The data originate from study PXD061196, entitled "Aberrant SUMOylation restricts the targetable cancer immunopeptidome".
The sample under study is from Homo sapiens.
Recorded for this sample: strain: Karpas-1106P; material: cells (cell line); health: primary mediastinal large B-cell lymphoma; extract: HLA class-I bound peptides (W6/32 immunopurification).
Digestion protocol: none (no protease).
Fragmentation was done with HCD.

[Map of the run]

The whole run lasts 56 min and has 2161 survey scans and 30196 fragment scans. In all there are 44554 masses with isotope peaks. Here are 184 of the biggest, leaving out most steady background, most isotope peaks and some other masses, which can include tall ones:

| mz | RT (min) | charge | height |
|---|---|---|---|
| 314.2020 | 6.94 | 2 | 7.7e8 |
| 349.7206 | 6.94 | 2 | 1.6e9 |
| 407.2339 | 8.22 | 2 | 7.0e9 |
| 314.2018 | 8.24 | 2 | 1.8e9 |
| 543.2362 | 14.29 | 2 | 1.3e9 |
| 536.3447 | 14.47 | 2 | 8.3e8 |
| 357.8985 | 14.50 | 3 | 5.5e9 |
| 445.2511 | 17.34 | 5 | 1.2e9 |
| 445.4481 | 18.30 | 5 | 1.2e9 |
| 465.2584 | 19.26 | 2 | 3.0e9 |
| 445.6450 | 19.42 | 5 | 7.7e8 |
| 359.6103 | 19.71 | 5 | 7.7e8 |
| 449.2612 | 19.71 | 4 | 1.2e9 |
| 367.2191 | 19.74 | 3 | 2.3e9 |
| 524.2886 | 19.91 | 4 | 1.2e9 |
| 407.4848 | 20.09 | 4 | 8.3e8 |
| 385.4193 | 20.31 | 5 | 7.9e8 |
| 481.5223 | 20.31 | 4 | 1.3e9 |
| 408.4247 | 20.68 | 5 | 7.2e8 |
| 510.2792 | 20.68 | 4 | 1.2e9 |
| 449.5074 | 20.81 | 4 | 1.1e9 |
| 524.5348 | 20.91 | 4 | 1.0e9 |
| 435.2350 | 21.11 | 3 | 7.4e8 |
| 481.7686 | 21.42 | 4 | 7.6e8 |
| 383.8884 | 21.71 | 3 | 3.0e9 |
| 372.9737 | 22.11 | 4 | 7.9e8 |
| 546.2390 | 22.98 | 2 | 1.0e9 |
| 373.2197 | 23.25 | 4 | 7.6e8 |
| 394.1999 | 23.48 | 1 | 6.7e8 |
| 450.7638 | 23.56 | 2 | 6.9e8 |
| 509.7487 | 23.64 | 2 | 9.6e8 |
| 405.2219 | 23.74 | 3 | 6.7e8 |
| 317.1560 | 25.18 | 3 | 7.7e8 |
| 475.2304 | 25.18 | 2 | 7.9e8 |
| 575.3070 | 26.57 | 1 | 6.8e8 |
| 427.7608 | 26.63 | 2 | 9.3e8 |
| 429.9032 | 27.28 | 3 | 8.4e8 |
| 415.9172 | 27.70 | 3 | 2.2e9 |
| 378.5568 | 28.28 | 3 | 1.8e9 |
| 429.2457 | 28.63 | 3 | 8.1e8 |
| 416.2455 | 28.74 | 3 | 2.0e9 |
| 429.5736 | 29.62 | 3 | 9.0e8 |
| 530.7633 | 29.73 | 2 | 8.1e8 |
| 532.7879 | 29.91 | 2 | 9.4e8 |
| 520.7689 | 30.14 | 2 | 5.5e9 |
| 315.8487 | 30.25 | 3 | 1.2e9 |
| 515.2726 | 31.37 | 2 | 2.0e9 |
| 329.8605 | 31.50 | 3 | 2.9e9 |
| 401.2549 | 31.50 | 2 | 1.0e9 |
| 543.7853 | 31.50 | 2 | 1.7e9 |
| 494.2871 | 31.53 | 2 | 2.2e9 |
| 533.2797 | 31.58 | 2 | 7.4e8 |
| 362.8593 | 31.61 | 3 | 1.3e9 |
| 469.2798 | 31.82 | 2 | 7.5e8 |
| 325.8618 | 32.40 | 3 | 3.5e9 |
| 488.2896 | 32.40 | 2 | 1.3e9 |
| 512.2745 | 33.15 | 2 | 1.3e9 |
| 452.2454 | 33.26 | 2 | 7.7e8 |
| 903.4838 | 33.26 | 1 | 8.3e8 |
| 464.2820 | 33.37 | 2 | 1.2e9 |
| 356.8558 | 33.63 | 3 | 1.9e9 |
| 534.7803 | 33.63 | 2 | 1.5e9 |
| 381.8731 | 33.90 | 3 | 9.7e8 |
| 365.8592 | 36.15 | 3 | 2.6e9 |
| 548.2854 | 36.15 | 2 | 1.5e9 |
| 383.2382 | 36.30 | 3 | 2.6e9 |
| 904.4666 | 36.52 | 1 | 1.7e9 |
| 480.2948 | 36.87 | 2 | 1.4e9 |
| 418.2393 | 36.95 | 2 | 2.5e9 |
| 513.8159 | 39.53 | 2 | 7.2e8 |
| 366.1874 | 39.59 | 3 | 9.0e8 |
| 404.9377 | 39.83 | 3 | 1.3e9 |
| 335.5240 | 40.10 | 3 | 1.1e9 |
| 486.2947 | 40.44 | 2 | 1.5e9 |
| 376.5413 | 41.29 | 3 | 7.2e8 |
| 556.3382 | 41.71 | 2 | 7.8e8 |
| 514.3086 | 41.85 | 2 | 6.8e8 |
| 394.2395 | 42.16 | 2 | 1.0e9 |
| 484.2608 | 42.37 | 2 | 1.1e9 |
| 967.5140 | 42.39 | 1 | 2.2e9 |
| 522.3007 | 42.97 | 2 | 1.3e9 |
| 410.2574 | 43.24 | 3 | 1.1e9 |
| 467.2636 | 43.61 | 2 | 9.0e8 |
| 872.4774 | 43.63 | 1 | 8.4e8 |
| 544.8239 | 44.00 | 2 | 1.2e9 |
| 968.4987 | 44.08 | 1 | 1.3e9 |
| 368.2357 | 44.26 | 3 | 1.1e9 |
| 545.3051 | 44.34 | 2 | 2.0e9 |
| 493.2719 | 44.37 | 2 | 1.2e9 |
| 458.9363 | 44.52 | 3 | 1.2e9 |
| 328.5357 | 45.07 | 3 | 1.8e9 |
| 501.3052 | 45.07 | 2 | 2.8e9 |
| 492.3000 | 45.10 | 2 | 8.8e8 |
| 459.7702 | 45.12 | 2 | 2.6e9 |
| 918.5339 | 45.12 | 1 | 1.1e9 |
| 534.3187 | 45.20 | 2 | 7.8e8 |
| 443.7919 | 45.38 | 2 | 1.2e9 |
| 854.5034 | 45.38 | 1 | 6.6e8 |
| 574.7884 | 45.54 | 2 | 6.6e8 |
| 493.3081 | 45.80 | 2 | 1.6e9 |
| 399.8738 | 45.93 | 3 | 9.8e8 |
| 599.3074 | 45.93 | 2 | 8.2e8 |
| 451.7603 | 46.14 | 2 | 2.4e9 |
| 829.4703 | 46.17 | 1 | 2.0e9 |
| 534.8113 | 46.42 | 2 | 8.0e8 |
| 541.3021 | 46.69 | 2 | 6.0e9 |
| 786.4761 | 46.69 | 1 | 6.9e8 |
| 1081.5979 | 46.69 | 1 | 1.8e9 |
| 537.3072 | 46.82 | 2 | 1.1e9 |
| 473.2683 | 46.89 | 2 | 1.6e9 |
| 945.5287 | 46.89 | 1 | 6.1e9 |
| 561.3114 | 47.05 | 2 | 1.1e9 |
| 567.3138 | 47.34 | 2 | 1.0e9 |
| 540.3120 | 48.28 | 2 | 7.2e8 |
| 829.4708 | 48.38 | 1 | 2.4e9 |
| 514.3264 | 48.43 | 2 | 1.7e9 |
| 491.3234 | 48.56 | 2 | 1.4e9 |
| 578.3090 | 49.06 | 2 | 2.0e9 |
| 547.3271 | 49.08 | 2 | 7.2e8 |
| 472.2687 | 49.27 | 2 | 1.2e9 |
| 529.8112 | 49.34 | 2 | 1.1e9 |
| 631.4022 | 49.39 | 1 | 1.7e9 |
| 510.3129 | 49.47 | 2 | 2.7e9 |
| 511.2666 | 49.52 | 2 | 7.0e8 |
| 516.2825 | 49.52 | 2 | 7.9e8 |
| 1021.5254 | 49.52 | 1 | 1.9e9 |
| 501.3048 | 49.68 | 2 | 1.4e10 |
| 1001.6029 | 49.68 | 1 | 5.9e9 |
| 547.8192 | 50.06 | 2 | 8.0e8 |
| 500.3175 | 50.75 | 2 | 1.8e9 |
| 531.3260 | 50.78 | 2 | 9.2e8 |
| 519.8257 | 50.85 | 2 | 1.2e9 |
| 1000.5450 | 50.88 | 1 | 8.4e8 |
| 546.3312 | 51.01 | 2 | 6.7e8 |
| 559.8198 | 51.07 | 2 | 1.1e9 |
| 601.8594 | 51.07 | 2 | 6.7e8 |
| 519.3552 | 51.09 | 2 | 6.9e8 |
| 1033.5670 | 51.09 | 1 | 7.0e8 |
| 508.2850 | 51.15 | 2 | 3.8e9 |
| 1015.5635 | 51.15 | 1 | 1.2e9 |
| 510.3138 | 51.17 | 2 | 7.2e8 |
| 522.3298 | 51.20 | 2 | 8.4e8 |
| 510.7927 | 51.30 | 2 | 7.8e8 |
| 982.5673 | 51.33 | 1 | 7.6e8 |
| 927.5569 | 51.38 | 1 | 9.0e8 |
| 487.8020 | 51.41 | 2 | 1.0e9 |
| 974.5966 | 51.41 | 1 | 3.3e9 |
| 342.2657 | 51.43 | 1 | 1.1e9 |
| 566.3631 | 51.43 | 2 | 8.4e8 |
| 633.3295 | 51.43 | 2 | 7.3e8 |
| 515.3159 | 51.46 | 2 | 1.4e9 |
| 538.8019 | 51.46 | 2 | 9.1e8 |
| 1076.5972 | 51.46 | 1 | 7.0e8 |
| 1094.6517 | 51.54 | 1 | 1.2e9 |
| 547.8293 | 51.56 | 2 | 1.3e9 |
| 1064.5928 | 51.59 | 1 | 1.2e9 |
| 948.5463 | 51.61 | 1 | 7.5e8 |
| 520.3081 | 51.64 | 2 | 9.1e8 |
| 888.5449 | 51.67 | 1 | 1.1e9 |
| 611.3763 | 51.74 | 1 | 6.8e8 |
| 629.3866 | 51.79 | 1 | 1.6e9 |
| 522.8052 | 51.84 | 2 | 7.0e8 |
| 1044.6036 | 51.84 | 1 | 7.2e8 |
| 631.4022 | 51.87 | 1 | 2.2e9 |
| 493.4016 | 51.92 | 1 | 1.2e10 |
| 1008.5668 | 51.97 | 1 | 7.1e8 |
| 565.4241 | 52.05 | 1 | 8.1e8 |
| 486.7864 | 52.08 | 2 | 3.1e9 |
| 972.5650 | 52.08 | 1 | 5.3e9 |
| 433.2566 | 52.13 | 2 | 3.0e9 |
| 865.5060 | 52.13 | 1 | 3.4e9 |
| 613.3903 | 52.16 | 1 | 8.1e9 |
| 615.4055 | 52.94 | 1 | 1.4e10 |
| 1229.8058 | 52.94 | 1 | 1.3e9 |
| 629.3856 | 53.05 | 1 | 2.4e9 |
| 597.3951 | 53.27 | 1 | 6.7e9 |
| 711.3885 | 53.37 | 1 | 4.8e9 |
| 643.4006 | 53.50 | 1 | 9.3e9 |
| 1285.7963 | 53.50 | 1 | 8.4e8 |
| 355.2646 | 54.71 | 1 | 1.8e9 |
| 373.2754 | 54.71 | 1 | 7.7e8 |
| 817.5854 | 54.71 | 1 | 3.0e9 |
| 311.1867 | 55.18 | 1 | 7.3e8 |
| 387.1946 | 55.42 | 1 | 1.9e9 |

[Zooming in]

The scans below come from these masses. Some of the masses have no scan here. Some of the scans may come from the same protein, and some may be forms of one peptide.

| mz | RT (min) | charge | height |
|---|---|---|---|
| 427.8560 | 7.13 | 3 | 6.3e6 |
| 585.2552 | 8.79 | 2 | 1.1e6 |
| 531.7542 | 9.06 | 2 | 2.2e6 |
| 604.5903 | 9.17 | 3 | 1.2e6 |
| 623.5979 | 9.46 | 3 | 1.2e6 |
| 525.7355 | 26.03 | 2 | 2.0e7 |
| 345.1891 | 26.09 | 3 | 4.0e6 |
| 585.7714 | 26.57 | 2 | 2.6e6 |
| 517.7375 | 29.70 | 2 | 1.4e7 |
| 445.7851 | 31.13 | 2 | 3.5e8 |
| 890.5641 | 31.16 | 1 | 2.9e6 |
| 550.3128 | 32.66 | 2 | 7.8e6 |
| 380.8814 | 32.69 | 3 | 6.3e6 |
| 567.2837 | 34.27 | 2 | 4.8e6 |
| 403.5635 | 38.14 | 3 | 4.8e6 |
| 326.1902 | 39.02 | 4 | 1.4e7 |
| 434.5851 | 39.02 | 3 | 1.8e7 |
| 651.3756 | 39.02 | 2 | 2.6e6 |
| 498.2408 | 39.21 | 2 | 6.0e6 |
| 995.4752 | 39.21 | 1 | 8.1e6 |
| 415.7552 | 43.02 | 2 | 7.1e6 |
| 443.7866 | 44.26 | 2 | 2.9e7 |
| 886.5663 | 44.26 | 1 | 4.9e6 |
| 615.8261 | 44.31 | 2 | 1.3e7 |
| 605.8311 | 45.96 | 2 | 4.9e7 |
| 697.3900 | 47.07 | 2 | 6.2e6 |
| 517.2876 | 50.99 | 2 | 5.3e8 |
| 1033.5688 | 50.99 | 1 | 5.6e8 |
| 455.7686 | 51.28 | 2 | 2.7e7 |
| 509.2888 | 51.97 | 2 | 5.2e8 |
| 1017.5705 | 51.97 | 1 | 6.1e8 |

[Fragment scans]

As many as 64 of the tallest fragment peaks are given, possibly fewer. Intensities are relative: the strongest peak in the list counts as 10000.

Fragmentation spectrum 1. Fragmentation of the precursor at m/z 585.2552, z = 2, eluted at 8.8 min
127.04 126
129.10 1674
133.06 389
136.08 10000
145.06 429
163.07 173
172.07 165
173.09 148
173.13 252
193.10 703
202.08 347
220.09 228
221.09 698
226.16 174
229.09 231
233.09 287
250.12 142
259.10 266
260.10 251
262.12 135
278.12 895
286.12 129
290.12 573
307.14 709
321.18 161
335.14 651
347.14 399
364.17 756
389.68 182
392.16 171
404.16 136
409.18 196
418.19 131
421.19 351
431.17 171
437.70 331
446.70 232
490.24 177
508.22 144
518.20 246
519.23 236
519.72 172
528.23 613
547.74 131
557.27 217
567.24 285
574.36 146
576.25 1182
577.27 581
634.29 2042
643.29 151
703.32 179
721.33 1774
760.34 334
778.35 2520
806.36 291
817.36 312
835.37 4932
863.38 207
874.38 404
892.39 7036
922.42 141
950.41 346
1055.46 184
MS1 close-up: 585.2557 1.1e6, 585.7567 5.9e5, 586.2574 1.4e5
Peptide: GGYGGGSGSRGGSGG (high)
Source protein: Keratin, type I cytoskeletal 9 (KRT9, P35527) (or a close relative), a common contaminant
Marked peaks: 133.06 (y2+), 136.08 (imm Y), 145.06 (int(GS)), 172.07 (int(GGG)), 193.10 (int(GY-CO)), 202.08 (y3-H2O+), 220.09 (y3+), 221.09 (int(GY)), 250.12 (a3+), 259.10 (y4-H2O+), 260.10 (b3-H2O+), 278.12 (b3+), 307.14 (a4+), 335.14 (b4+), 364.17 (a5+), 389.68 (y10++), 392.16 (b5+), 409.18 (y11-H2O++), 418.19 (y11++), 431.17 (b6-H2O+), 437.70 (y12-H2O++), 446.70 (y12++), 490.24 (y6+), 518.20 (b7-H2O+), 519.23 (b13++), 519.72 (y13-NH3++), 528.23 (y13++), 547.74 (b14++), 576.25 (precursor-H2O++), 577.27 (y7+), 634.29 (y8+), 703.32 (y9-H2O+), 721.33 (y9+), 760.34 (y10-H2O+), 778.35 (y10+), 817.36 (y11-H2O+), 835.37 (y11+), 874.38 (y12-H2O+), 892.39 (y12+), 922.42 (a12+), 950.41 (b12+), 1055.46 (y13+)

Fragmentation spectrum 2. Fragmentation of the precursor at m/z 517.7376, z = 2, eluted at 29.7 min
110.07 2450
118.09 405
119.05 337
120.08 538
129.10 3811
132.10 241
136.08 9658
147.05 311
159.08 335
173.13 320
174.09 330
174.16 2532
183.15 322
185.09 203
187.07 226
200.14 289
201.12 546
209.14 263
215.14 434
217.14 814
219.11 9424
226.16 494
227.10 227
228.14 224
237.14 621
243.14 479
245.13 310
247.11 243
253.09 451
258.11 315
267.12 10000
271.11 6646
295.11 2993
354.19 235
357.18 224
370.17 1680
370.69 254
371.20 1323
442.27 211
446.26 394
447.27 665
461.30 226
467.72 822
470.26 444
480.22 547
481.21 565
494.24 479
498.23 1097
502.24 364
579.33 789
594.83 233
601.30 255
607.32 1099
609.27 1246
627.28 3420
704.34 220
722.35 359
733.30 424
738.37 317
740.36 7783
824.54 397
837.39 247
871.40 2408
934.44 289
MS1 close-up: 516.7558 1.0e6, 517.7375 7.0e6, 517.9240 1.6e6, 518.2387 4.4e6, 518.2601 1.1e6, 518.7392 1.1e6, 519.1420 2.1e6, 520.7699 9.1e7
Peptide: YMIEQVHD (high)
Source protein: Mitotic checkpoint serine/threonine-protein kinase BUB1 (BUB1, O43683)
Marked peaks: 110.07 (imm H), 136.08 (imm Y), 200.14 (int(QV-CO)), 209.14 (int(VH-CO)), 215.14 (int(IE-CO)), 217.14 (int(MI-CO)), 228.14 (int(QV)), 237.14 (int(VH)), 243.14 (int(IE)), 245.13 (int(MI)), 253.09 (y2-H2O+), 258.11 (int(EQ)), 267.12 (a2+), 271.11 (y2+), 295.11 (b2+), 357.18 (int(EQV)), 370.17 (y3+), 370.69 (y6++), 371.20 (int(IEQ)), 470.26 (int(IEQV)), 480.22 (y4-H2O+), 481.21 (y4-NH3+), 494.24 (int(EQVH)), 498.23 (y4+), 502.24 (int(MIEQ)), 609.27 (y5-H2O+), 627.28 (y5+), 722.35 (y6-H2O+), 740.36 (y6+), 871.40 (y7+)

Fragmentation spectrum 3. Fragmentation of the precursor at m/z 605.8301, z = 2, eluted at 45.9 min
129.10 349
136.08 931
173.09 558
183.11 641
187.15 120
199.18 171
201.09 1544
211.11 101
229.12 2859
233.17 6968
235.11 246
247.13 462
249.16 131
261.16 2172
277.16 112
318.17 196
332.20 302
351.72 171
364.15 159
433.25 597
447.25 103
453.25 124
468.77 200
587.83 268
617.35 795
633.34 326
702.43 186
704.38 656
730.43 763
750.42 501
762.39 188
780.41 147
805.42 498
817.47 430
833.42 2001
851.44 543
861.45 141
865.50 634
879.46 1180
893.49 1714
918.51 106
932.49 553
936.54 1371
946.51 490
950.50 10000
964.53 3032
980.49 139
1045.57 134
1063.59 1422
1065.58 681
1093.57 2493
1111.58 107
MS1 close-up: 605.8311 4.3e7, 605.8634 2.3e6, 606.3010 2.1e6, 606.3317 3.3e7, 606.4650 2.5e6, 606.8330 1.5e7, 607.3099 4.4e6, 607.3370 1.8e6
Peptide: FLAERLYAEV (high)
Source protein: Cell division cycle protein 27 homolog (CDC27, P30260)
Marked peaks: 136.08 (imm Y), 173.09 (int(AE-CO)), 201.09 (int(AE)), 229.12 (y2-H2O+), 233.17 (a2+), 235.11 (int(YA)), 247.13 (y2+), 249.16 (int(LY-CO)), 261.16 (b2+), 277.16 (int(LY)), 318.17 (y3+), 332.20 (b3+), 364.15 (int(YAE)), 447.25 (b7++), 617.35 (b5+), 702.43 (a6+), 730.43 (b6+), 750.42 (y6+), 861.45 (y7-H2O+), 865.50 (a7+), 879.46 (y7+), 893.49 (b7+), 932.49 (y8-H2O+), 936.54 (a8+), 950.50 (y8+), 964.53 (b8+), 1045.57 (y9-H2O+), 1063.59 (y9+), 1065.58 (a9+), 1093.57 (b9+)

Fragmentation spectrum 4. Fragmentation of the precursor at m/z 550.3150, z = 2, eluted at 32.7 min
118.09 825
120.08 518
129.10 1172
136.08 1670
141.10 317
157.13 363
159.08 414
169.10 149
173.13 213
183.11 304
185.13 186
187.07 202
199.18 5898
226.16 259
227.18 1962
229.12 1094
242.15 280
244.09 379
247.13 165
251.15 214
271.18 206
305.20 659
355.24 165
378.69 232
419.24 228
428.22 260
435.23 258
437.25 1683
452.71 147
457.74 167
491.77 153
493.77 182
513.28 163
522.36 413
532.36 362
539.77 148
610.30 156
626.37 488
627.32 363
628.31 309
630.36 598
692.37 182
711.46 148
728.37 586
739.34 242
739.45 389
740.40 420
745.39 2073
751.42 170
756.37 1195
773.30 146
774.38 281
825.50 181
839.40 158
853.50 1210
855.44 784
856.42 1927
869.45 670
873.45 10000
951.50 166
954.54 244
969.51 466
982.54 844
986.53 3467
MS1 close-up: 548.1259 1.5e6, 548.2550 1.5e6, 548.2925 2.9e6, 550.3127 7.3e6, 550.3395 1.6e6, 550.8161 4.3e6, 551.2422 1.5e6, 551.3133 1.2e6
Peptide: LLQRDLNEV (medium) or LLQDRLNEV (very low)
Two adjacent residues could be the other way round.
Source protein: Terminal nucleotidyltransferase 4B (TENT4B, Q8NDF8) (or a close relative), if the peptide is right
Marked peaks (top candidate): 118.09 (y1+), 199.18 (a2+), 227.18 (b2+), 229.12 (y2-H2O+), 242.15 (int(LQ)), 244.09 (int(NE)), 247.13 (y2+), 355.24 (b3+), 428.22 (y7-H2O++), 491.77 (b8++), 493.77 (y8++), 513.28 (int(LQRD)), 626.37 (b5+), 711.46 (a6+), 728.37 (y6-NH3+), 739.45 (b6+), 745.39 (y6+), 825.50 (a7+), 853.50 (b7+), 855.44 (y7-H2O+), 856.42 (y7-NH3+), 873.45 (y7+), 954.54 (a8+), 969.51 (y8-NH3+), 982.54 (b8+), 986.53 (y8+)

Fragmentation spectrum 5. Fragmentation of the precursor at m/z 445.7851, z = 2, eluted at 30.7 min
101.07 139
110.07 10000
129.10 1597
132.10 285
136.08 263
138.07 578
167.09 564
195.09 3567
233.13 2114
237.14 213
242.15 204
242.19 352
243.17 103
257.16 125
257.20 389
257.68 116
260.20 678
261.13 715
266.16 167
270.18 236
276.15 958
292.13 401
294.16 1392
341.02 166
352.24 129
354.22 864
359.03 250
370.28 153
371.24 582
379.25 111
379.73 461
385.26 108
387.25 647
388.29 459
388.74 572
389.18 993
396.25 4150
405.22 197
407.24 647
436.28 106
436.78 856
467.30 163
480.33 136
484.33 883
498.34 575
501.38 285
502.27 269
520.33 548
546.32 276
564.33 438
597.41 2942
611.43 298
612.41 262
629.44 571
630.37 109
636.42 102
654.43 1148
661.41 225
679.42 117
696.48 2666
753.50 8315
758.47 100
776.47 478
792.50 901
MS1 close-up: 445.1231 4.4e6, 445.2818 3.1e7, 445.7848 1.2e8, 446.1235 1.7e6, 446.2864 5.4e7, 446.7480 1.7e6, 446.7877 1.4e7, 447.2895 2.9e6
Peptide: HGVILPRV (high)
Source protein: Myotubularin-related protein 10 (MTMR10, Q9NXD2)
Marked peaks: 110.07 (imm H), 167.09 (a2+), 195.09 (b2+), 257.16 (y2-NH3+), 266.16 (a3+), 270.18 (int(GVI)), 276.15 (b3-H2O+), 294.16 (b3+), 354.22 (y3-NH3+), 371.24 (y3+), 379.25 (a4+), 387.25 (b7++), 407.24 (b4+), 436.78 (precursor-H2O++), 467.30 (y4-NH3+), 480.33 (int(ILPR)), 484.33 (y4+), 520.33 (b5+), 597.41 (y5+), 696.48 (y6+), 753.50 (y7+)

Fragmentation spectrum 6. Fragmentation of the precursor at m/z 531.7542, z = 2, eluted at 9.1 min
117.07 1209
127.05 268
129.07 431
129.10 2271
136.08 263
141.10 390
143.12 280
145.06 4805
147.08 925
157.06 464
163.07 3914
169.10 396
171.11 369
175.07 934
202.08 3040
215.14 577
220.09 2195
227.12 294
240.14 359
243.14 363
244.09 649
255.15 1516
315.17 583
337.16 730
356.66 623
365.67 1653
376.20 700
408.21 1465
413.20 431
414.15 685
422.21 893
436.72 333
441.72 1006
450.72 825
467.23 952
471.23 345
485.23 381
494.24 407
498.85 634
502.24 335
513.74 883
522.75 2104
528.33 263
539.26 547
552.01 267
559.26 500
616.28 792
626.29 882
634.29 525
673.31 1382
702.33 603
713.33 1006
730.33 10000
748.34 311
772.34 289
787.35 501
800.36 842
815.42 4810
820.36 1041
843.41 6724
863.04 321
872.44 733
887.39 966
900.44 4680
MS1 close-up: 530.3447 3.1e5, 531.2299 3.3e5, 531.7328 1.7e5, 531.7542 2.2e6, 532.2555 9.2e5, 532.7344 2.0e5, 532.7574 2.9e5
Peptide: SRSGGGGGGGLGSG (high)
Source protein: Keratin, type I cytoskeletal 9 (KRT9, P35527) (or a close relative), a common contaminant
Marked peaks: 143.12 (int(GL-CO)), 145.06 (y2-H2O+), 163.07 (y2+), 171.11 (int(GL)), 202.08 (y3-H2O+), 220.09 (y3+), 227.12 (b2-NH3+), 315.17 (y4-H2O+), 337.16 (b9++), 356.66 (b10-H2O++), 365.67 (b10++), 413.20 (b11-H2O++), 422.21 (b11++), 441.72 (b12-H2O++), 450.72 (b12++), 485.23 (b13-H2O++), 494.24 (b13++), 502.24 (b6+), 522.75 (precursor-H2O++), 559.26 (b7+), 616.28 (b8+), 673.31 (b9+), 702.33 (a10+), 730.33 (b10+), 815.42 (a11+), 843.41 (b11+), 872.44 (a12+), 900.44 (b12+)

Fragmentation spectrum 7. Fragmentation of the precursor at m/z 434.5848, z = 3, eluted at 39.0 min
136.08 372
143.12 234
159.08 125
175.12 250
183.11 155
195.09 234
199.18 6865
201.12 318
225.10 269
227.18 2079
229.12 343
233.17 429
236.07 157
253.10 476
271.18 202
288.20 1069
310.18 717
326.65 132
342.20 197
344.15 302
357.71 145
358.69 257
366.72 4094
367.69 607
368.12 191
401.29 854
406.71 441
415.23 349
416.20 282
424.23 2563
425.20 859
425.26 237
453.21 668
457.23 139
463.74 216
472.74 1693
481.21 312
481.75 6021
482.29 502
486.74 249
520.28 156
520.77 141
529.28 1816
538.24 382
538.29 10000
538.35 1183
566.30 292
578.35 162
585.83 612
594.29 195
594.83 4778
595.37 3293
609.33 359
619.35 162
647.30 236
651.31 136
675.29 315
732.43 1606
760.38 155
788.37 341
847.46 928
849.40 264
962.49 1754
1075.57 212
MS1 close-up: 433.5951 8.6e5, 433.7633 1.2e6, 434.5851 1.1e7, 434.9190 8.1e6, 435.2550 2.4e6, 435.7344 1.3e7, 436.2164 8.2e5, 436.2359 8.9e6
Peptide: ILLDDHGHIRI (high)
Source protein: G protein-coupled receptor kinase 6 (GRK6, P43250)
Marked peaks: 195.09 (int(HG)), 199.18 (a2+), 201.12 (int(LD-CO)), 225.10 (int(DH-CO)), 227.18 (b2+), 229.12 (int(LD)), 253.10 (int(DH)), 271.18 (y2-NH3+), 288.20 (y2+), 342.20 (int(LLD)), 344.15 (int(LDD)), 366.72 (y6++), 368.12 (int(DDH)), 401.29 (y3+), 415.23 (y7-H2O++), 424.23 (y7++), 457.23 (int(LLDD)), 472.74 (y8-H2O++), 481.21 (int(LDDH)), 481.75 (y8++), 529.28 (y9-H2O++), 538.29 (y9++), 538.35 (y4+), 578.35 (y5-NH3+), 585.83 (b10++), 594.83 (y10++), 595.37 (y5+), 732.43 (y6+), 847.46 (y7+), 962.49 (y8+), 1075.57 (y9+)

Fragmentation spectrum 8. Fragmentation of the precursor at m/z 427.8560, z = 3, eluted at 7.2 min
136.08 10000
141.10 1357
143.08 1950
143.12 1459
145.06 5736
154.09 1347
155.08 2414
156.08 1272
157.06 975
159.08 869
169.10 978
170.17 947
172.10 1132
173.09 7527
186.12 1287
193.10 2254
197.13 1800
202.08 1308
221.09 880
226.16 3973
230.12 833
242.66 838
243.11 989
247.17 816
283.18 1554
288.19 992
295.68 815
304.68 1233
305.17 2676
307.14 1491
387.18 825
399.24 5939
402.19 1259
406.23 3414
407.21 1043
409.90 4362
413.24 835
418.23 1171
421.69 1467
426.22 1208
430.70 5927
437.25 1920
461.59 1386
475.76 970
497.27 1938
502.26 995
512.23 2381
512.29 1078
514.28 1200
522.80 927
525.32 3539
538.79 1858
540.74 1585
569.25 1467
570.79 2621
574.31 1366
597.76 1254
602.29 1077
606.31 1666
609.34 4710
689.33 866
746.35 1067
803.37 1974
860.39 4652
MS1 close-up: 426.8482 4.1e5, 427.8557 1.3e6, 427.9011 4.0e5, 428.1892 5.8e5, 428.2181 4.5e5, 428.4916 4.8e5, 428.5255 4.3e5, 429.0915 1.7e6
Peptide: SGGGYGGGSGKSSHS (high)
Source protein: Keratin, type I cytoskeletal 9 (KRT9, P35527) (or a close relative), a common contaminant
Marked peaks: 136.08 (imm Y), 145.06 (b2+), 202.08 (b3+), 243.11 (y2+), 402.19 (y9++), 421.69 (y10-H2O++), 430.70 (y10++), 512.23 (y11++), 540.74 (y12++), 569.25 (y13++), 597.76 (y14++), 602.29 (y6+), 689.33 (y7+), 746.35 (y8+), 803.37 (y9+), 860.39 (y10+)

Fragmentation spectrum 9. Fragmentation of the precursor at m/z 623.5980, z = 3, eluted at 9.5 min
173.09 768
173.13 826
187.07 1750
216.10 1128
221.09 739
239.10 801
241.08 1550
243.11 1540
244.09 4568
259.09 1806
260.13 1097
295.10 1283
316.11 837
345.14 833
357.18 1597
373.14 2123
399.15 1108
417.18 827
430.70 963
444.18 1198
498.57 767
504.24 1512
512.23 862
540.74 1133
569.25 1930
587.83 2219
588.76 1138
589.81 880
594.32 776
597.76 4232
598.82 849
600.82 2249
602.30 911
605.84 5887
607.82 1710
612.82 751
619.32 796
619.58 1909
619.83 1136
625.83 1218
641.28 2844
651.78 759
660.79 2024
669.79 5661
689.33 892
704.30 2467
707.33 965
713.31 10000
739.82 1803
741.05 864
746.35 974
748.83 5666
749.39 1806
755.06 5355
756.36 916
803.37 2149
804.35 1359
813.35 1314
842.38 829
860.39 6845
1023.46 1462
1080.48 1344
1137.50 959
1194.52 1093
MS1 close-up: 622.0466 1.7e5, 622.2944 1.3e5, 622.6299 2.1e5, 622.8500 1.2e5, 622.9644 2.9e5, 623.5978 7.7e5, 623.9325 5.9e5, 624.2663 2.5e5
Against scan 8, the neutral mass is about 587.23 Da heavier. Recurring here: scan 8's y8+, y9+, y10+, y10++, y11++, y12++, y13++ and y14++.
Peptide: GGEEASGSGGGYGGGSGKSSHS (high)
Source protein: Keratin, type I cytoskeletal 9 (KRT9, P35527) (or a close relative), a common contaminant
Marked peaks: 187.07 (int(GE)), 216.10 (a3+), 241.08 (int(EE-H2O)), 243.11 (y2+), 244.09 (b3+), 259.09 (int(EE)), 316.11 (int(GEE)), 345.14 (a4+), 373.14 (b4+), 417.18 (y4+), 430.70 (y10++), 444.18 (b5+), 512.23 (y11++), 540.74 (y12++), 569.25 (y13++), 588.76 (y14-H2O++), 597.76 (y14++), 602.30 (y6+), 641.28 (y15++), 660.79 (y16-H2O++), 669.79 (y16++), 689.33 (y7+), 704.30 (y17-H2O++), 713.31 (y17++), 739.82 (y18-H2O++), 746.35 (y8+), 748.83 (y18++), 803.37 (y9+), 804.35 (y19-H2O++), 813.35 (y19++), 842.38 (y10-H2O+), 860.39 (y10+), 1023.46 (y11+), 1080.48 (y12+), 1137.50 (y13+), 1194.52 (y14+)

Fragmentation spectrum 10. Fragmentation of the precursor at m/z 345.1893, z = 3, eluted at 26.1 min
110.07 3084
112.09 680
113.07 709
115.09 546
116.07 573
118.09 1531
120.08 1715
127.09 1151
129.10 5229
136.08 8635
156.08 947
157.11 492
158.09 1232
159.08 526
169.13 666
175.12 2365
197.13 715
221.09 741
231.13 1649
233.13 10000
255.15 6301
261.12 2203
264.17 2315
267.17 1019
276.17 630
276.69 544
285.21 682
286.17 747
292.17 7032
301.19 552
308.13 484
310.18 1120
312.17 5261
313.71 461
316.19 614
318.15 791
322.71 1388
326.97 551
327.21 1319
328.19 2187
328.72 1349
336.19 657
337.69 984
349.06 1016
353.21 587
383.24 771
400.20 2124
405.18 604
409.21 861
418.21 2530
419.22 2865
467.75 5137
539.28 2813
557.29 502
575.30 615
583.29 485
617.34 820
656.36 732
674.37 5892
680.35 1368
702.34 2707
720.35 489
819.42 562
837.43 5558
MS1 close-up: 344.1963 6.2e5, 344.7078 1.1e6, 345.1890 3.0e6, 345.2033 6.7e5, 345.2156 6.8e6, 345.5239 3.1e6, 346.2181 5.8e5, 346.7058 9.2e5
Peptide: VPYGSFKHV (high)
Source protein: Scm-like with four MBT domains protein 1 (SFMBT1, Q9UHJ3)
Marked peaks: 110.07 (imm H), 118.09 (y1+), 120.08 (imm F), 136.08 (imm Y), 169.13 (a2+), 197.13 (b2+), 255.15 (y2+), 308.13 (int(YGS)), 312.17 (y8+++), 318.15 (int(PYG)), 337.69 (y6++), 383.24 (y3+), 405.18 (int(PYGS)), 419.22 (y7++), 467.75 (y8++), 617.34 (y5+), 656.36 (y6-H2O+), 674.37 (y6+), 680.35 (int(PYGSFK)), 819.42 (y7-H2O+), 837.43 (y7+)

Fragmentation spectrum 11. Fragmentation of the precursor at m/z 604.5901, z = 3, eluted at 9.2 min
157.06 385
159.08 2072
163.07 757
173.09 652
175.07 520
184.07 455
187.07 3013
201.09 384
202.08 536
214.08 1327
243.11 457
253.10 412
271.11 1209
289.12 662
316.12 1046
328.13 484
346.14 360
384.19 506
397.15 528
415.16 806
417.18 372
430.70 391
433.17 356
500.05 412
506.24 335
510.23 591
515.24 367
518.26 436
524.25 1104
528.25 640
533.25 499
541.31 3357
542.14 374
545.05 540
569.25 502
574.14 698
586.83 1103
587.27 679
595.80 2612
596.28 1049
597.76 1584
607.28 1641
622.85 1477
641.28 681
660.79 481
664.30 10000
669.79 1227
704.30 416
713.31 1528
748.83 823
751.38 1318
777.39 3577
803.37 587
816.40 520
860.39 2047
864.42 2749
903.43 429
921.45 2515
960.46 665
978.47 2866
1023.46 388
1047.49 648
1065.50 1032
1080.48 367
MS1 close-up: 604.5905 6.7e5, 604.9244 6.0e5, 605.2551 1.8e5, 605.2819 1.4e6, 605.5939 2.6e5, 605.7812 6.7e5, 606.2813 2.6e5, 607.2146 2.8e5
Compared with scan 9, this peptide measures about 57.02 Da lighter. The peaks in common include that scan's y11+, y12+, y13++, y14++, y15++, y16++, y17++ and y18++. Moved by the same mass: that scan's b3+ to 187.07 (b2+ here), b4+ to 316.12 (b3+ here).
Peptide: GEEASGSGGGYGGGSGKSSHS (high)
Source protein: Keratin, type I cytoskeletal 9 (KRT9, P35527) (or a close relative), a common contaminant
Marked peaks: 159.08 (a2+), 184.07 (int(GSG-H2O)), 187.07 (b2+), 202.08 (int(GSG)), 243.11 (y2+), 289.12 (int(SGSG)), 316.12 (b3+), 417.18 (y4+), 430.70 (y10++), 528.25 (y5-NH3+), 569.25 (y13++), 597.76 (y14++), 641.28 (y15++), 660.79 (y16-H2O++), 669.79 (y16++), 704.30 (y17-H2O++), 713.31 (y17++), 748.83 (y18++), 803.37 (y9+), 860.39 (y10+), 1023.46 (y11+), 1080.48 (y12+)

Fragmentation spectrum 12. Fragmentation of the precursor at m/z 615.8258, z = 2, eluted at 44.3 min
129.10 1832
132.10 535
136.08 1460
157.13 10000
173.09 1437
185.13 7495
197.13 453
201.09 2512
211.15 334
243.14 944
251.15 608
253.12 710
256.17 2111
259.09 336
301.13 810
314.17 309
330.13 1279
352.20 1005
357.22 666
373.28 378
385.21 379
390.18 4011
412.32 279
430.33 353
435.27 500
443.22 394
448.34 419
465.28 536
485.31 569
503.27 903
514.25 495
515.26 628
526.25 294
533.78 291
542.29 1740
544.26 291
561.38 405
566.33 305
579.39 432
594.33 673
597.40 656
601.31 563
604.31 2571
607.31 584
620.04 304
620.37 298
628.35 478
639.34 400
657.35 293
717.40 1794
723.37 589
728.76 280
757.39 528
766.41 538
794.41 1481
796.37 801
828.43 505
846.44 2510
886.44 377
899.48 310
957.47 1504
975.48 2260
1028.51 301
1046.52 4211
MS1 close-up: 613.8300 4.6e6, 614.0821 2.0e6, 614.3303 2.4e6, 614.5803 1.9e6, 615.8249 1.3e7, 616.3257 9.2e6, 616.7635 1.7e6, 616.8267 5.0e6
Peptide: ALAEEITLHYA (high)
Source protein: Protein phosphatase 1 regulatory subunit 3F (PPP1R3F, Q6ZSY5)
Marked peaks: 136.08 (imm Y), 157.13 (a2+), 173.09 (int(AE-CO)), 185.13 (b2+), 201.09 (int(AE)), 243.14 (int(EI)), 251.15 (int(LH)), 253.12 (y2+), 256.17 (b3+), 259.09 (int(EE)), 301.13 (int(HY)), 314.17 (int(LAE)), 330.13 (int(AEE)), 352.20 (int(TLH)), 357.22 (a4+), 385.21 (b4+), 390.18 (y3+), 443.22 (int(LAEE)), 465.28 (int(ITLH)), 503.27 (y4+), 514.25 (b5+), 515.26 (int(TLHY)), 604.31 (y5+), 607.31 (precursor-NH3++), 717.40 (y6+), 828.43 (y7-H2O+), 846.44 (y7+), 957.47 (y8-H2O+), 975.48 (y8+), 1028.51 (y9-H2O+), 1046.52 (y9+)

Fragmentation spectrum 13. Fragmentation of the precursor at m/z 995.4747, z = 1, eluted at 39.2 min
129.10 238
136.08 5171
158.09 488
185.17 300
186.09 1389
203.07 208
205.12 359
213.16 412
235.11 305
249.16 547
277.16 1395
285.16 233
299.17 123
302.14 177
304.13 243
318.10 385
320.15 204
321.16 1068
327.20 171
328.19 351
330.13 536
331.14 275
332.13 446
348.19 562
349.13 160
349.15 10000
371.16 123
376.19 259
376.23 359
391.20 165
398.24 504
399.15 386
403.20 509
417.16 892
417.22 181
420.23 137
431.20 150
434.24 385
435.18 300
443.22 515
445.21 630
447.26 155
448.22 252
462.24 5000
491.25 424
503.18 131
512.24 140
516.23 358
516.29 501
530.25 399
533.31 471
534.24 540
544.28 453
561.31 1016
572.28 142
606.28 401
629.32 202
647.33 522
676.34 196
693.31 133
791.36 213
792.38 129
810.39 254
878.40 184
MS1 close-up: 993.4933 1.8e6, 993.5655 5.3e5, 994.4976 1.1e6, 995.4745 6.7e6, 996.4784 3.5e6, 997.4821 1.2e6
Peptide: NAYLVDDSV (high)
Source protein: Mitochondrial carrier homolog 1 (MTCH1, Q9NZJ7)
Marked peaks: 136.08 (imm Y), 158.09 (a2+), 185.17 (int(LV-CO)), 186.09 (b2+), 203.07 (int(DS)), 205.12 (y2+), 213.16 (int(LV)), 235.11 (int(AY)), 249.16 (int(YL-CO)), 277.16 (int(YL)), 302.14 (y3-H2O+), 318.10 (int(DDS)), 320.15 (y3+), 321.16 (a3+), 328.19 (int(LVD)), 330.13 (int(VDD)), 348.19 (int(AYL)), 349.15 (b3+), 376.23 (int(YLV)), 417.16 (y4-H2O+), 434.24 (a4+), 435.18 (y4+), 443.22 (int(LVDD)), 445.21 (b4-NH3+), 447.26 (int(AYLV)), 462.24 (b4+), 491.25 (int(YLVD)), 516.23 (y5-H2O+), 533.31 (a5+), 534.24 (y5+), 544.28 (b5-NH3+), 561.31 (b5+), 629.32 (y6-H2O+), 647.33 (y6+), 676.34 (b6+), 791.36 (b7+), 792.38 (y7-H2O+), 810.39 (y7+), 878.40 (b8+)

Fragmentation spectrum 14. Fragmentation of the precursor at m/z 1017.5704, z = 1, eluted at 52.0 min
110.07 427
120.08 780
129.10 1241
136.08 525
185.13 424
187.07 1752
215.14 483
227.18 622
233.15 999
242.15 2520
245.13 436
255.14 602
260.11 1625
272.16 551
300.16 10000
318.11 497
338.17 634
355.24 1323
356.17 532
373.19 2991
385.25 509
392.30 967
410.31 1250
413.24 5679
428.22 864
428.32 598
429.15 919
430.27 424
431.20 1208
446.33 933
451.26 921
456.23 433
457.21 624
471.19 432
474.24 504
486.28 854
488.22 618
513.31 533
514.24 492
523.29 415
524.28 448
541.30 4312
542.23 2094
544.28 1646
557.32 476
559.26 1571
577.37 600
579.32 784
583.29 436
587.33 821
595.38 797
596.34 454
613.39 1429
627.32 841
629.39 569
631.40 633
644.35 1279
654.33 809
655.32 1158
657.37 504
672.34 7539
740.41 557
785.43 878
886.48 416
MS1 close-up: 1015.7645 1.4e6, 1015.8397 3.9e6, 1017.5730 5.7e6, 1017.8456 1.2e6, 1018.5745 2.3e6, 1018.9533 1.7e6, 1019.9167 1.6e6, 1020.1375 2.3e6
Peptide: DALLQMITI (high)
Source protein: Elongation factor 2 (EEF2, P13639)
Marked peaks: 185.13 (int(AL)), 187.07 (b2+), 215.14 (y2-H2O+), 227.18 (int(LL)), 233.15 (y2+), 242.15 (int(LQ)), 245.13 (int(MI)), 260.11 (int(QM)), 272.16 (a3+), 300.16 (b3+), 355.24 (int(LLQ)), 373.19 (int(LQM)), 385.25 (a4+), 413.24 (b4+), 474.24 (int(QMIT)), 486.28 (int(LLQM)), 513.31 (a5+), 523.29 (b5-H2O+), 524.28 (b5-NH3+), 541.30 (b5+), 587.33 (y5-H2O+), 644.35 (a6+), 654.33 (b6-H2O+), 655.32 (b6-NH3+), 672.34 (b6+), 785.43 (b7+), 886.48 (b8+)

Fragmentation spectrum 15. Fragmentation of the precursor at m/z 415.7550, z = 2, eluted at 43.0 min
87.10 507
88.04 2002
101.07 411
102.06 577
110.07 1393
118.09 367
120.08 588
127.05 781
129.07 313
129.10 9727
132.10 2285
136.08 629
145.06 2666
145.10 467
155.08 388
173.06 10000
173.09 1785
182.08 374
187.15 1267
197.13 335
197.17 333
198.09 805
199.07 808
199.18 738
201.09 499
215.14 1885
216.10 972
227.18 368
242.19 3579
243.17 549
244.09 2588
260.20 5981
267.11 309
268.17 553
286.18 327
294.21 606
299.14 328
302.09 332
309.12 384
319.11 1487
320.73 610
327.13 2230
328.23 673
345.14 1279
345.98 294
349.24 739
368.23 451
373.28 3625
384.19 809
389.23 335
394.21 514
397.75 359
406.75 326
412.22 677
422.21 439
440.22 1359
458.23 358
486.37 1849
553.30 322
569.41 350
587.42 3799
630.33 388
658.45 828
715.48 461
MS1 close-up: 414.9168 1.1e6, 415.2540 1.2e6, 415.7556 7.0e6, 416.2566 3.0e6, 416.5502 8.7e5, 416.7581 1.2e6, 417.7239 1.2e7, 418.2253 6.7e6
Peptide: DGATILKL (high)
Source protein: T-complex protein 1 subunit eta (CCT7, Q99832) (or a close relative)
Marked peaks: 88.04 (a1+), 101.07 (int(GA-CO)), 129.07 (int(GA)), 132.10 (y1+), 145.06 (a2+), 145.10 (int(AT-CO)), 155.08 (int(AT-H2O)), 173.06 (b2+), 173.09 (int(AT)), 187.15 (int(TI-CO)), 197.13 (int(TI-H2O)), 199.18 (int(IL-CO)), 215.14 (int(TI)), 216.10 (a3+), 227.18 (int(IL)), 242.19 (y2-H2O+), 243.17 (y2-NH3+), 244.09 (b3+), 260.20 (y2+), 268.17 (int(ATI-H2O)), 286.18 (int(ATI)), 294.21 (y5++), 320.73 (y6-H2O++), 327.13 (b4-H2O+), 328.23 (int(TIL)), 345.14 (b4+), 349.24 (y7-H2O++), 373.28 (y3+), 406.75 (precursor-H2O++), 440.22 (b5-H2O+), 458.23 (b5+), 486.37 (y4+), 553.30 (b6-H2O+), 569.41 (y5-H2O+), 587.42 (y5+), 658.45 (y6+), 715.48 (y7+)

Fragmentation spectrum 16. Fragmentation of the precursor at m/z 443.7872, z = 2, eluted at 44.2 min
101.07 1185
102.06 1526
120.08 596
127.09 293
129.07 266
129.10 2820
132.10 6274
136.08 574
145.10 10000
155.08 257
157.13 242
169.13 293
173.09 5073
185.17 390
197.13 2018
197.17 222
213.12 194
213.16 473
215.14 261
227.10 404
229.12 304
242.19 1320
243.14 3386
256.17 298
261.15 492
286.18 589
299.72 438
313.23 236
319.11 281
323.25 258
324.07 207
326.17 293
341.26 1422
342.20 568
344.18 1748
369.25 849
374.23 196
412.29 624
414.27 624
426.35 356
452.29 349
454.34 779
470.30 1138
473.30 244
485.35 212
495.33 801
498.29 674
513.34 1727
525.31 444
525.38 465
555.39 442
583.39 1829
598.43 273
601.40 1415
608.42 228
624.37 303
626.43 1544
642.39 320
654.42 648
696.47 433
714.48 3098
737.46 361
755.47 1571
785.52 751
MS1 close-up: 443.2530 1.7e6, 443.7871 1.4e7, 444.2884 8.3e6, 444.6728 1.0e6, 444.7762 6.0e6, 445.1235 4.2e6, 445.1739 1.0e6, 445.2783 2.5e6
Peptide: TALKVLEI (high)
Source protein: Probable E3 ubiquitin-protein ligase HERC4 (HERC4, Q5GLZ8)
Marked peaks: 102.06 (imm E), 132.10 (y1+), 145.10 (a2+), 155.08 (b2-H2O+), 173.09 (b2+), 185.17 (int(VL-CO)), 213.16 (int(VL)), 242.19 (int(LK)), 243.14 (y2-H2O+), 261.15 (y2+), 286.18 (b3+), 313.23 (int(ALK)), 341.26 (int(LKV)), 342.20 (int(VLE)), 374.23 (y3+), 412.29 (int(ALKV)), 414.27 (b4+), 454.34 (int(LKVL)), 470.30 (int(KVLE)), 473.30 (y4+), 485.35 (a5+), 495.33 (b5-H2O+), 513.34 (b5+), 583.39 (y5-H2O+), 598.43 (a6+), 601.40 (y5+), 608.42 (b6-H2O+), 626.43 (b6+), 696.47 (y6-H2O+), 714.48 (y6+), 737.46 (b7-H2O+), 755.47 (b7+), 785.52 (y7+)

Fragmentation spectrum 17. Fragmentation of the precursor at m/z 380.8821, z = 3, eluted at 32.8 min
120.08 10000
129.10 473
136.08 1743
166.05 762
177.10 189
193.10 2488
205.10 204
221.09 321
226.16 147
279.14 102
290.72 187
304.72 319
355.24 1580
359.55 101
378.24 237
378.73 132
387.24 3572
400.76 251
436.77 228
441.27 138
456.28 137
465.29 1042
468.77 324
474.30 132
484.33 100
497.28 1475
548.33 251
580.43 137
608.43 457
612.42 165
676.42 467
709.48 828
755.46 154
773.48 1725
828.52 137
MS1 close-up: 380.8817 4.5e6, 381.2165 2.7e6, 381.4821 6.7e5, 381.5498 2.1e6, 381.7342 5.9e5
Peptide: FGYPKRLIM(+15.99) (high)
Source protein: Melanoma-associated antigen F1 (MAGEF1, Q9HAY2)
Marked peaks: 120.08 (imm F), 136.08 (imm Y), 166.05 (y1+), 177.10 (a2+), 193.10 (int(GY-CO)), 205.10 (b2+), 221.09 (int(GY)), 226.16 (int(PK)), 279.14 (y2+), 355.24 (y6-CH4SO++), 359.55 (precursor-CH4SO+++), 387.24 (y6++), 436.77 (y7-CH4SO++), 465.29 (y8-CH4SO++), 468.77 (y7++), 484.33 (y4-CH4SO+), 497.28 (y8++), 548.33 (y4+), 608.43 (int(PKRLI)), 612.42 (y5-CH4SO+), 676.42 (y5+), 709.48 (y6-CH4SO+), 773.48 (y6+)

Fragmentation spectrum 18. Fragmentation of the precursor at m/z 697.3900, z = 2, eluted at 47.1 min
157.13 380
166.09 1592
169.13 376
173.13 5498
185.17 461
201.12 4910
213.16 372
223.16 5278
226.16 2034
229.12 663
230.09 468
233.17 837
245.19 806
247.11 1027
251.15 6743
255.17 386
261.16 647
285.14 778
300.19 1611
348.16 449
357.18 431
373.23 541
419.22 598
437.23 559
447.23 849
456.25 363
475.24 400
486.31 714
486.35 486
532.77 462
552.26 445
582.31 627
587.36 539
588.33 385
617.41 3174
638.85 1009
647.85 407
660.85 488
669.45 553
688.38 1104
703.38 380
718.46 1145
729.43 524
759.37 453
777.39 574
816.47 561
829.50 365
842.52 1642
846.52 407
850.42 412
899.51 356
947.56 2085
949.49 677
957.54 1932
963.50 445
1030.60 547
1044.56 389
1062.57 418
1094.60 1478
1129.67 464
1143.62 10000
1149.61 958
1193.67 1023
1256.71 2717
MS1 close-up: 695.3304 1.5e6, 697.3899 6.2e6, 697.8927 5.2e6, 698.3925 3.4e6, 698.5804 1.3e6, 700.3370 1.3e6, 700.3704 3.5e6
Peptide: HLWDLQDRVLV (high)
Source protein: WD repeat-containing protein 26 (WDR26, Q9H7D7)
Marked peaks: 201.12 (int(DL-CO)), 213.16 (y2-H2O+), 223.16 (a2+), 229.12 (int(DL)), 251.15 (b2+), 357.18 (int(DLQ)), 419.22 (b3-H2O+), 437.23 (b3+), 532.77 (b8++), 552.26 (b4+), 582.31 (b9++), 638.85 (b10++), 688.38 (precursor-H2O++), 729.43 (y6+), 842.52 (y7+), 957.54 (y8+), 1143.62 (y9+), 1256.71 (y10+)

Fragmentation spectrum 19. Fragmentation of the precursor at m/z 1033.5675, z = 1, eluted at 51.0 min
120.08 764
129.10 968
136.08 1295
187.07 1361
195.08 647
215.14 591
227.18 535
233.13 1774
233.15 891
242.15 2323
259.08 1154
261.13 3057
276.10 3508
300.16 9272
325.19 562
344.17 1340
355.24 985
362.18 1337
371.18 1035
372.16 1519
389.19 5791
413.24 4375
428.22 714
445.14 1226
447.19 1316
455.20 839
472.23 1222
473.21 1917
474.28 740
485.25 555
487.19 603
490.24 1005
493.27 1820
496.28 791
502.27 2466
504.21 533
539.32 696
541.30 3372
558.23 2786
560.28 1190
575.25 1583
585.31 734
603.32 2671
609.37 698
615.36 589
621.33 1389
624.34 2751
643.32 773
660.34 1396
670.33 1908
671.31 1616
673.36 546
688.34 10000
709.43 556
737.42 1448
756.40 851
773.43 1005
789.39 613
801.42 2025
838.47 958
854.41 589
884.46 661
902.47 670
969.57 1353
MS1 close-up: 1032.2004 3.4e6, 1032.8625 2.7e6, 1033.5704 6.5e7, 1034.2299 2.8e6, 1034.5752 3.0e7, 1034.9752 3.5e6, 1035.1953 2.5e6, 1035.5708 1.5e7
Compared with scan 14, the neutral mass is about 16.00 Da heavier. Recurring here: scan 14's b2+, b3+, b4+, b5+ and y2+. Moved by the same mass: that scan's b6+ to 688.34, b7+ to 801.42, b8+ to 902.47.
Peptide: DALLQM(+15.99)ITI (high)
Source protein: Elongation factor 2 (EEF2, P13639)
Marked peaks: 187.07 (b2+), 215.14 (y2-H2O+), 233.15 (y2+), 300.16 (b3+), 344.17 (int(M(+15.99)IT-H2O)), 355.24 (int(LLQ)), 362.18 (int(M(+15.99)IT)), 389.19 (int(LQM(+15.99))), 413.24 (b4+), 490.24 (int(QM(+15.99)IT)), 493.27 (y4+), 502.27 (int(LLQM(+15.99))), 541.30 (b5+), 603.32 (y5-H2O+), 621.33 (y5+), 624.34 (b6-CH4SO+), 660.34 (a6+), 670.33 (b6-H2O+), 671.31 (b6-NH3+), 688.34 (b6+), 737.42 (b7-CH4SO+), 773.43 (a7+), 801.42 (b7+), 838.47 (b8-CH4SO+), 884.46 (b8-H2O+), 902.47 (b8+), 969.57 (precursor-CH4SO+)

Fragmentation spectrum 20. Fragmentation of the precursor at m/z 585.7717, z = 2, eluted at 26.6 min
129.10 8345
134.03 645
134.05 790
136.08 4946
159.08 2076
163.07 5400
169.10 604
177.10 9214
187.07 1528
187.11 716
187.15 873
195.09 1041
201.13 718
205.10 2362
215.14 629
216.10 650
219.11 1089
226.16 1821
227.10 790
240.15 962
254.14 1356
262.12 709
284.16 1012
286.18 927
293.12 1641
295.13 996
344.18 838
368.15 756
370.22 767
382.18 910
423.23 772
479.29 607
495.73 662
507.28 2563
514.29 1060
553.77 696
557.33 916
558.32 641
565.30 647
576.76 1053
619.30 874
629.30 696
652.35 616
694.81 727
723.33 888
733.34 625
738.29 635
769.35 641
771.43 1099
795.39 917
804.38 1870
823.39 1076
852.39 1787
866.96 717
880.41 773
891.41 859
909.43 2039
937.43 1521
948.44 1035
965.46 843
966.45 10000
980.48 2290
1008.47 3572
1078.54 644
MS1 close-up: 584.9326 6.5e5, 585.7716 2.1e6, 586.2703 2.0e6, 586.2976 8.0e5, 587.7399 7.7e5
Peptide: GFGGGSRGFGGASG (high)
Source protein: Keratin, type I cytoskeletal 9 (KRT9, P35527) (or a close relative), a common contaminant
Marked peaks: 159.08 (int(AS)), 163.07 (y2+), 177.10 (a2+), 205.10 (b2+), 216.10 (y3-H2O+), 262.12 (b3+), 495.73 (b12-H2O++), 576.76 (precursor-H2O++), 619.30 (b7+), 795.39 (a9+), 823.39 (b9+), 880.41 (b10+), 891.41 (y11-H2O+), 909.43 (y11+), 937.43 (b11+), 948.44 (y12-H2O+), 966.45 (y12+), 980.48 (a12+), 1008.47 (b12+)

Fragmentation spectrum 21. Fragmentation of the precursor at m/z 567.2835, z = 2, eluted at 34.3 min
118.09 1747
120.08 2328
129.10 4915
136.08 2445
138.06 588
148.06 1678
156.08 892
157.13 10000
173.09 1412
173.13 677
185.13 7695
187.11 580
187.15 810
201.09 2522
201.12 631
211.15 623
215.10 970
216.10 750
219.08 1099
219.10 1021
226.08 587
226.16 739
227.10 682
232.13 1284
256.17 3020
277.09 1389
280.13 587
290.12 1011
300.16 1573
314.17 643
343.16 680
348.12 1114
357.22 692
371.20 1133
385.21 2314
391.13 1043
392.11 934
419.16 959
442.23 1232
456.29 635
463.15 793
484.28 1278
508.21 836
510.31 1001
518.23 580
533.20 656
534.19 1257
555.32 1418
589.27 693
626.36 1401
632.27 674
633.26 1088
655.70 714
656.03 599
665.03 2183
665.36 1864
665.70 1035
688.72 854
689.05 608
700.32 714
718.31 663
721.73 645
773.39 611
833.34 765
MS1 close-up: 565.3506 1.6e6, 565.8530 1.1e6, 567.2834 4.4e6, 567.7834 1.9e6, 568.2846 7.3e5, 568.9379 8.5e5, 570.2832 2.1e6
Peptide: ALAEVAAM(+15.99)ENV (high)
Source protein: HMG box transcription factor BBX (BBX, Q8WY36)
Marked peaks: 118.09 (y1+), 157.13 (a2+), 185.13 (b2+), 215.10 (y2-NH3+), 232.13 (y2+), 256.17 (b3+), 290.12 (int(AAM(+15.99))), 300.16 (int(AEV)), 314.17 (int(LAE)), 343.16 (y3-H2O+), 348.12 (int(AM(+15.99)E)), 357.22 (a4+), 371.20 (int(AEVA)), 385.21 (b4+), 391.13 (int(M(+15.99)EN)), 419.16 (int(AAM(+15.99)E)), 456.29 (a5+), 484.28 (b5+), 508.21 (y4+), 555.32 (b6+), 626.36 (b7+), 632.27 (y6-H2O+), 633.26 (y6-NH3+), 773.39 (b8+)

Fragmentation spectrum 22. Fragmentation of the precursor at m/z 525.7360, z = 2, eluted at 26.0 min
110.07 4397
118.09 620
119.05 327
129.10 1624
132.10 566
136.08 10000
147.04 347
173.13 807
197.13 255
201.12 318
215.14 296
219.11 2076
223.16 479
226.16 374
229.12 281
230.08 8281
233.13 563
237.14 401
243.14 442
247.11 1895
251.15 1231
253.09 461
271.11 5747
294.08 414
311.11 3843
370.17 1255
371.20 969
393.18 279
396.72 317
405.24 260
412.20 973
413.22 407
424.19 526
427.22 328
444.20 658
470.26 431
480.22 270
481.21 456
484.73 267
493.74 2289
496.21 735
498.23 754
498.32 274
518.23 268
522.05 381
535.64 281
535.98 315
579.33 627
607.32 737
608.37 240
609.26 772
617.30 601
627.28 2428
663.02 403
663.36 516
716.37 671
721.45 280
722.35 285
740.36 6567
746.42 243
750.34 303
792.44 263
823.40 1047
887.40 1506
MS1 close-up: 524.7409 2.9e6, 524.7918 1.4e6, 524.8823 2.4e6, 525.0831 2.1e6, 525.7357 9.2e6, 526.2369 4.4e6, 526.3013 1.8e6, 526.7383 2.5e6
Compared with scan 2, the neutral mass is about 16.00 Da heavier. Shared peaks include scan 2's y2+, y3+, y4+, y5+ and y6+. Shifted by that mass: scan 2's b2+ to 311.11, y7+ to 887.40.
Peptide: YM(+15.99)IEQVHD (high)
Source protein: Mitotic checkpoint serine/threonine-protein kinase BUB1 (BUB1, O43683)
Marked peaks: 110.07 (imm H), 136.08 (imm Y), 215.14 (int(IE-CO)), 237.14 (int(VH)), 243.14 (int(IE)), 247.11 (b2-CH4SO+), 253.09 (y2-H2O+), 271.11 (y2+), 311.11 (b2+), 370.17 (y3+), 371.20 (int(IEQ)), 412.20 (y7-CH4SO++), 424.19 (b3+), 444.20 (y7++), 470.26 (int(IEQV)), 480.22 (y4-H2O+), 481.21 (y4-NH3+), 493.74 (precursor-CH4SO++), 498.23 (y4+), 518.23 (int(M(+15.99)IEQ)), 609.26 (y5-H2O+), 617.30 (b5-CH4SO+), 627.28 (y5+), 716.37 (b6-CH4SO+), 722.35 (y6-H2O+), 740.36 (y6+), 823.40 (y7-CH4SO+), 887.40 (y7+)

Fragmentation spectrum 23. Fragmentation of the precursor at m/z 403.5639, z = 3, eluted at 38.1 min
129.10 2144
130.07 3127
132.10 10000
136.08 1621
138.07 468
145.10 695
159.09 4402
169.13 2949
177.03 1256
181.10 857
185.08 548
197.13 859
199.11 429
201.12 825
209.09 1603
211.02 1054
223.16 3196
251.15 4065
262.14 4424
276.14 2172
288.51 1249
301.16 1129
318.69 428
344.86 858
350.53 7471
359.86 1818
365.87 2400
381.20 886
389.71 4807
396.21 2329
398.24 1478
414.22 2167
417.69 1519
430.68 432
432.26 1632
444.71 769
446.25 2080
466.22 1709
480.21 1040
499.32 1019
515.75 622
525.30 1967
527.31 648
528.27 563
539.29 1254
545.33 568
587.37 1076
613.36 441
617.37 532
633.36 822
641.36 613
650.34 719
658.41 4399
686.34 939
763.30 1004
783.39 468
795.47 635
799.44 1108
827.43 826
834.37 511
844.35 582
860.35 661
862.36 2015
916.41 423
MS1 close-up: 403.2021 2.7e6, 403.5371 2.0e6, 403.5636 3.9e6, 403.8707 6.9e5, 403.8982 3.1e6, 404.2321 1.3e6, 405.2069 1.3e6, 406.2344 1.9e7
Peptide: HLYHARLWL (high)
Source protein: Inhibin beta E chain (INHBE, P58166)
Marked peaks: 132.10 (y1+), 136.08 (imm Y), 159.09 (imm W), 223.16 (a2+), 251.15 (b2+), 276.14 (b4++), 381.20 (b6-NH3++), 389.71 (b6++), 396.21 (b3-H2O+), 398.24 (y6++), 414.22 (b3+), 446.25 (b7++), 527.31 (int(ARLW)), 528.27 (int(YHAR)), 539.29 (b8++), 587.37 (y4+), 658.41 (y5+), 795.47 (y6+)

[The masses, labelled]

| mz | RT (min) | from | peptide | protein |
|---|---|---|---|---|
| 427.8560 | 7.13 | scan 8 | SGGGYGGGSGKSSHS | KRT9 (or a close relative), a contaminant |
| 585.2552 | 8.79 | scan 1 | GGYGGGSGSRGGSGG | KRT9 (or a close relative), a contaminant |
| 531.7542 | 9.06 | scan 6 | SRSGGGGGGGLGSG | KRT9 (or a close relative), a contaminant |
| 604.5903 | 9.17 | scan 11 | GEEASGSGGGYGGGSGKSSHS | KRT9 (or a close relative), a contaminant |
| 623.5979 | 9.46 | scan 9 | GGEEASGSGGGYGGGSGKSSHS | KRT9 (or a close relative), a contaminant |
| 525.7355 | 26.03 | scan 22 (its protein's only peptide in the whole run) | YM(+15.99)IEQVHD | BUB1 (rests on one peptide) |
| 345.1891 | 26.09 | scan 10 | VPYGSFKHV | SFMBT1 |
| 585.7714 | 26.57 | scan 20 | GFGGGSRGFGGASG | KRT9 (or a close relative), a contaminant |
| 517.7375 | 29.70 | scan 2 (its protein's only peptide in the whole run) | YMIEQVHD | BUB1 (rests on one peptide) |
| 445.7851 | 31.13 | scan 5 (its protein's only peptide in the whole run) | HGVILPRV | MTMR10 (rests on one peptide) |
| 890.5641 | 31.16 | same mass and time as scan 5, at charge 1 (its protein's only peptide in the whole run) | HGVILPRV | MTMR10 (rests on one peptide) |
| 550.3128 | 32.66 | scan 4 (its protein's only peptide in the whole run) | LLQRDLNEV (uncertain) | TENT4B (or a close relative), if the peptide is right (rests on one peptide) |
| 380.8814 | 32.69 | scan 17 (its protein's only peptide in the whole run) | FGYPKRLIM(+15.99) | MAGEF1 (rests on one peptide) |
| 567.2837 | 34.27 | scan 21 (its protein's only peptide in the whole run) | ALAEVAAM(+15.99)ENV | BBX (rests on one peptide) |
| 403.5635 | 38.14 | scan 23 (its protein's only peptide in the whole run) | HLYHARLWL | INHBE (rests on one peptide) |
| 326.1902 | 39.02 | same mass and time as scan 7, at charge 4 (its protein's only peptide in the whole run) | ILLDDHGHIRI | GRK6 (rests on one peptide) |
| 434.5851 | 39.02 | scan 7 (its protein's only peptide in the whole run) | ILLDDHGHIRI | GRK6 (rests on one peptide) |
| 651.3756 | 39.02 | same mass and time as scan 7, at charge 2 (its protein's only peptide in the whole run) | ILLDDHGHIRI | GRK6 (rests on one peptide) |
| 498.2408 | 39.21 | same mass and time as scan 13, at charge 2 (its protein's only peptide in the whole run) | NAYLVDDSV | MTCH1 (rests on one peptide) |
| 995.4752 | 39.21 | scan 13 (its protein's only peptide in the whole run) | NAYLVDDSV | MTCH1 (rests on one peptide) |
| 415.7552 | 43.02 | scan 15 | DGATILKL | CCT7 (or a close relative) |
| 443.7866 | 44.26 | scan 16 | TALKVLEI | HERC4 |
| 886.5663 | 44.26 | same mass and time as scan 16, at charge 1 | TALKVLEI | HERC4 |
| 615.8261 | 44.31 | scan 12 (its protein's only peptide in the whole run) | ALAEEITLHYA | PPP1R3F (rests on one peptide) |
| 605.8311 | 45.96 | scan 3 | FLAERLYAEV | CDC27 |
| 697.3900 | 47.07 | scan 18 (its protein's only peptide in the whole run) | HLWDLQDRVLV | WDR26 (rests on one peptide) |
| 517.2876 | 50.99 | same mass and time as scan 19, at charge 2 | DALLQM(+15.99)ITI | EEF2 |
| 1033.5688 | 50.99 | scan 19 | DALLQM(+15.99)ITI | EEF2 |
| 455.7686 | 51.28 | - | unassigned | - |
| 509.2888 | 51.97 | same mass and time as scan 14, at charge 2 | DALLQMITI | EEF2 |
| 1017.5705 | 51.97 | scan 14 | DALLQMITI | EEF2 |

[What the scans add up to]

- Scans 1, 6, 8, 9, 11 and 20: 6 peptides of Keratin, type I cytoskeletal 9 (KRT9, P35527), a common contaminant. These scans cover residues 12-25, 89-102, 504-518 and 602-623 of its 623 residues.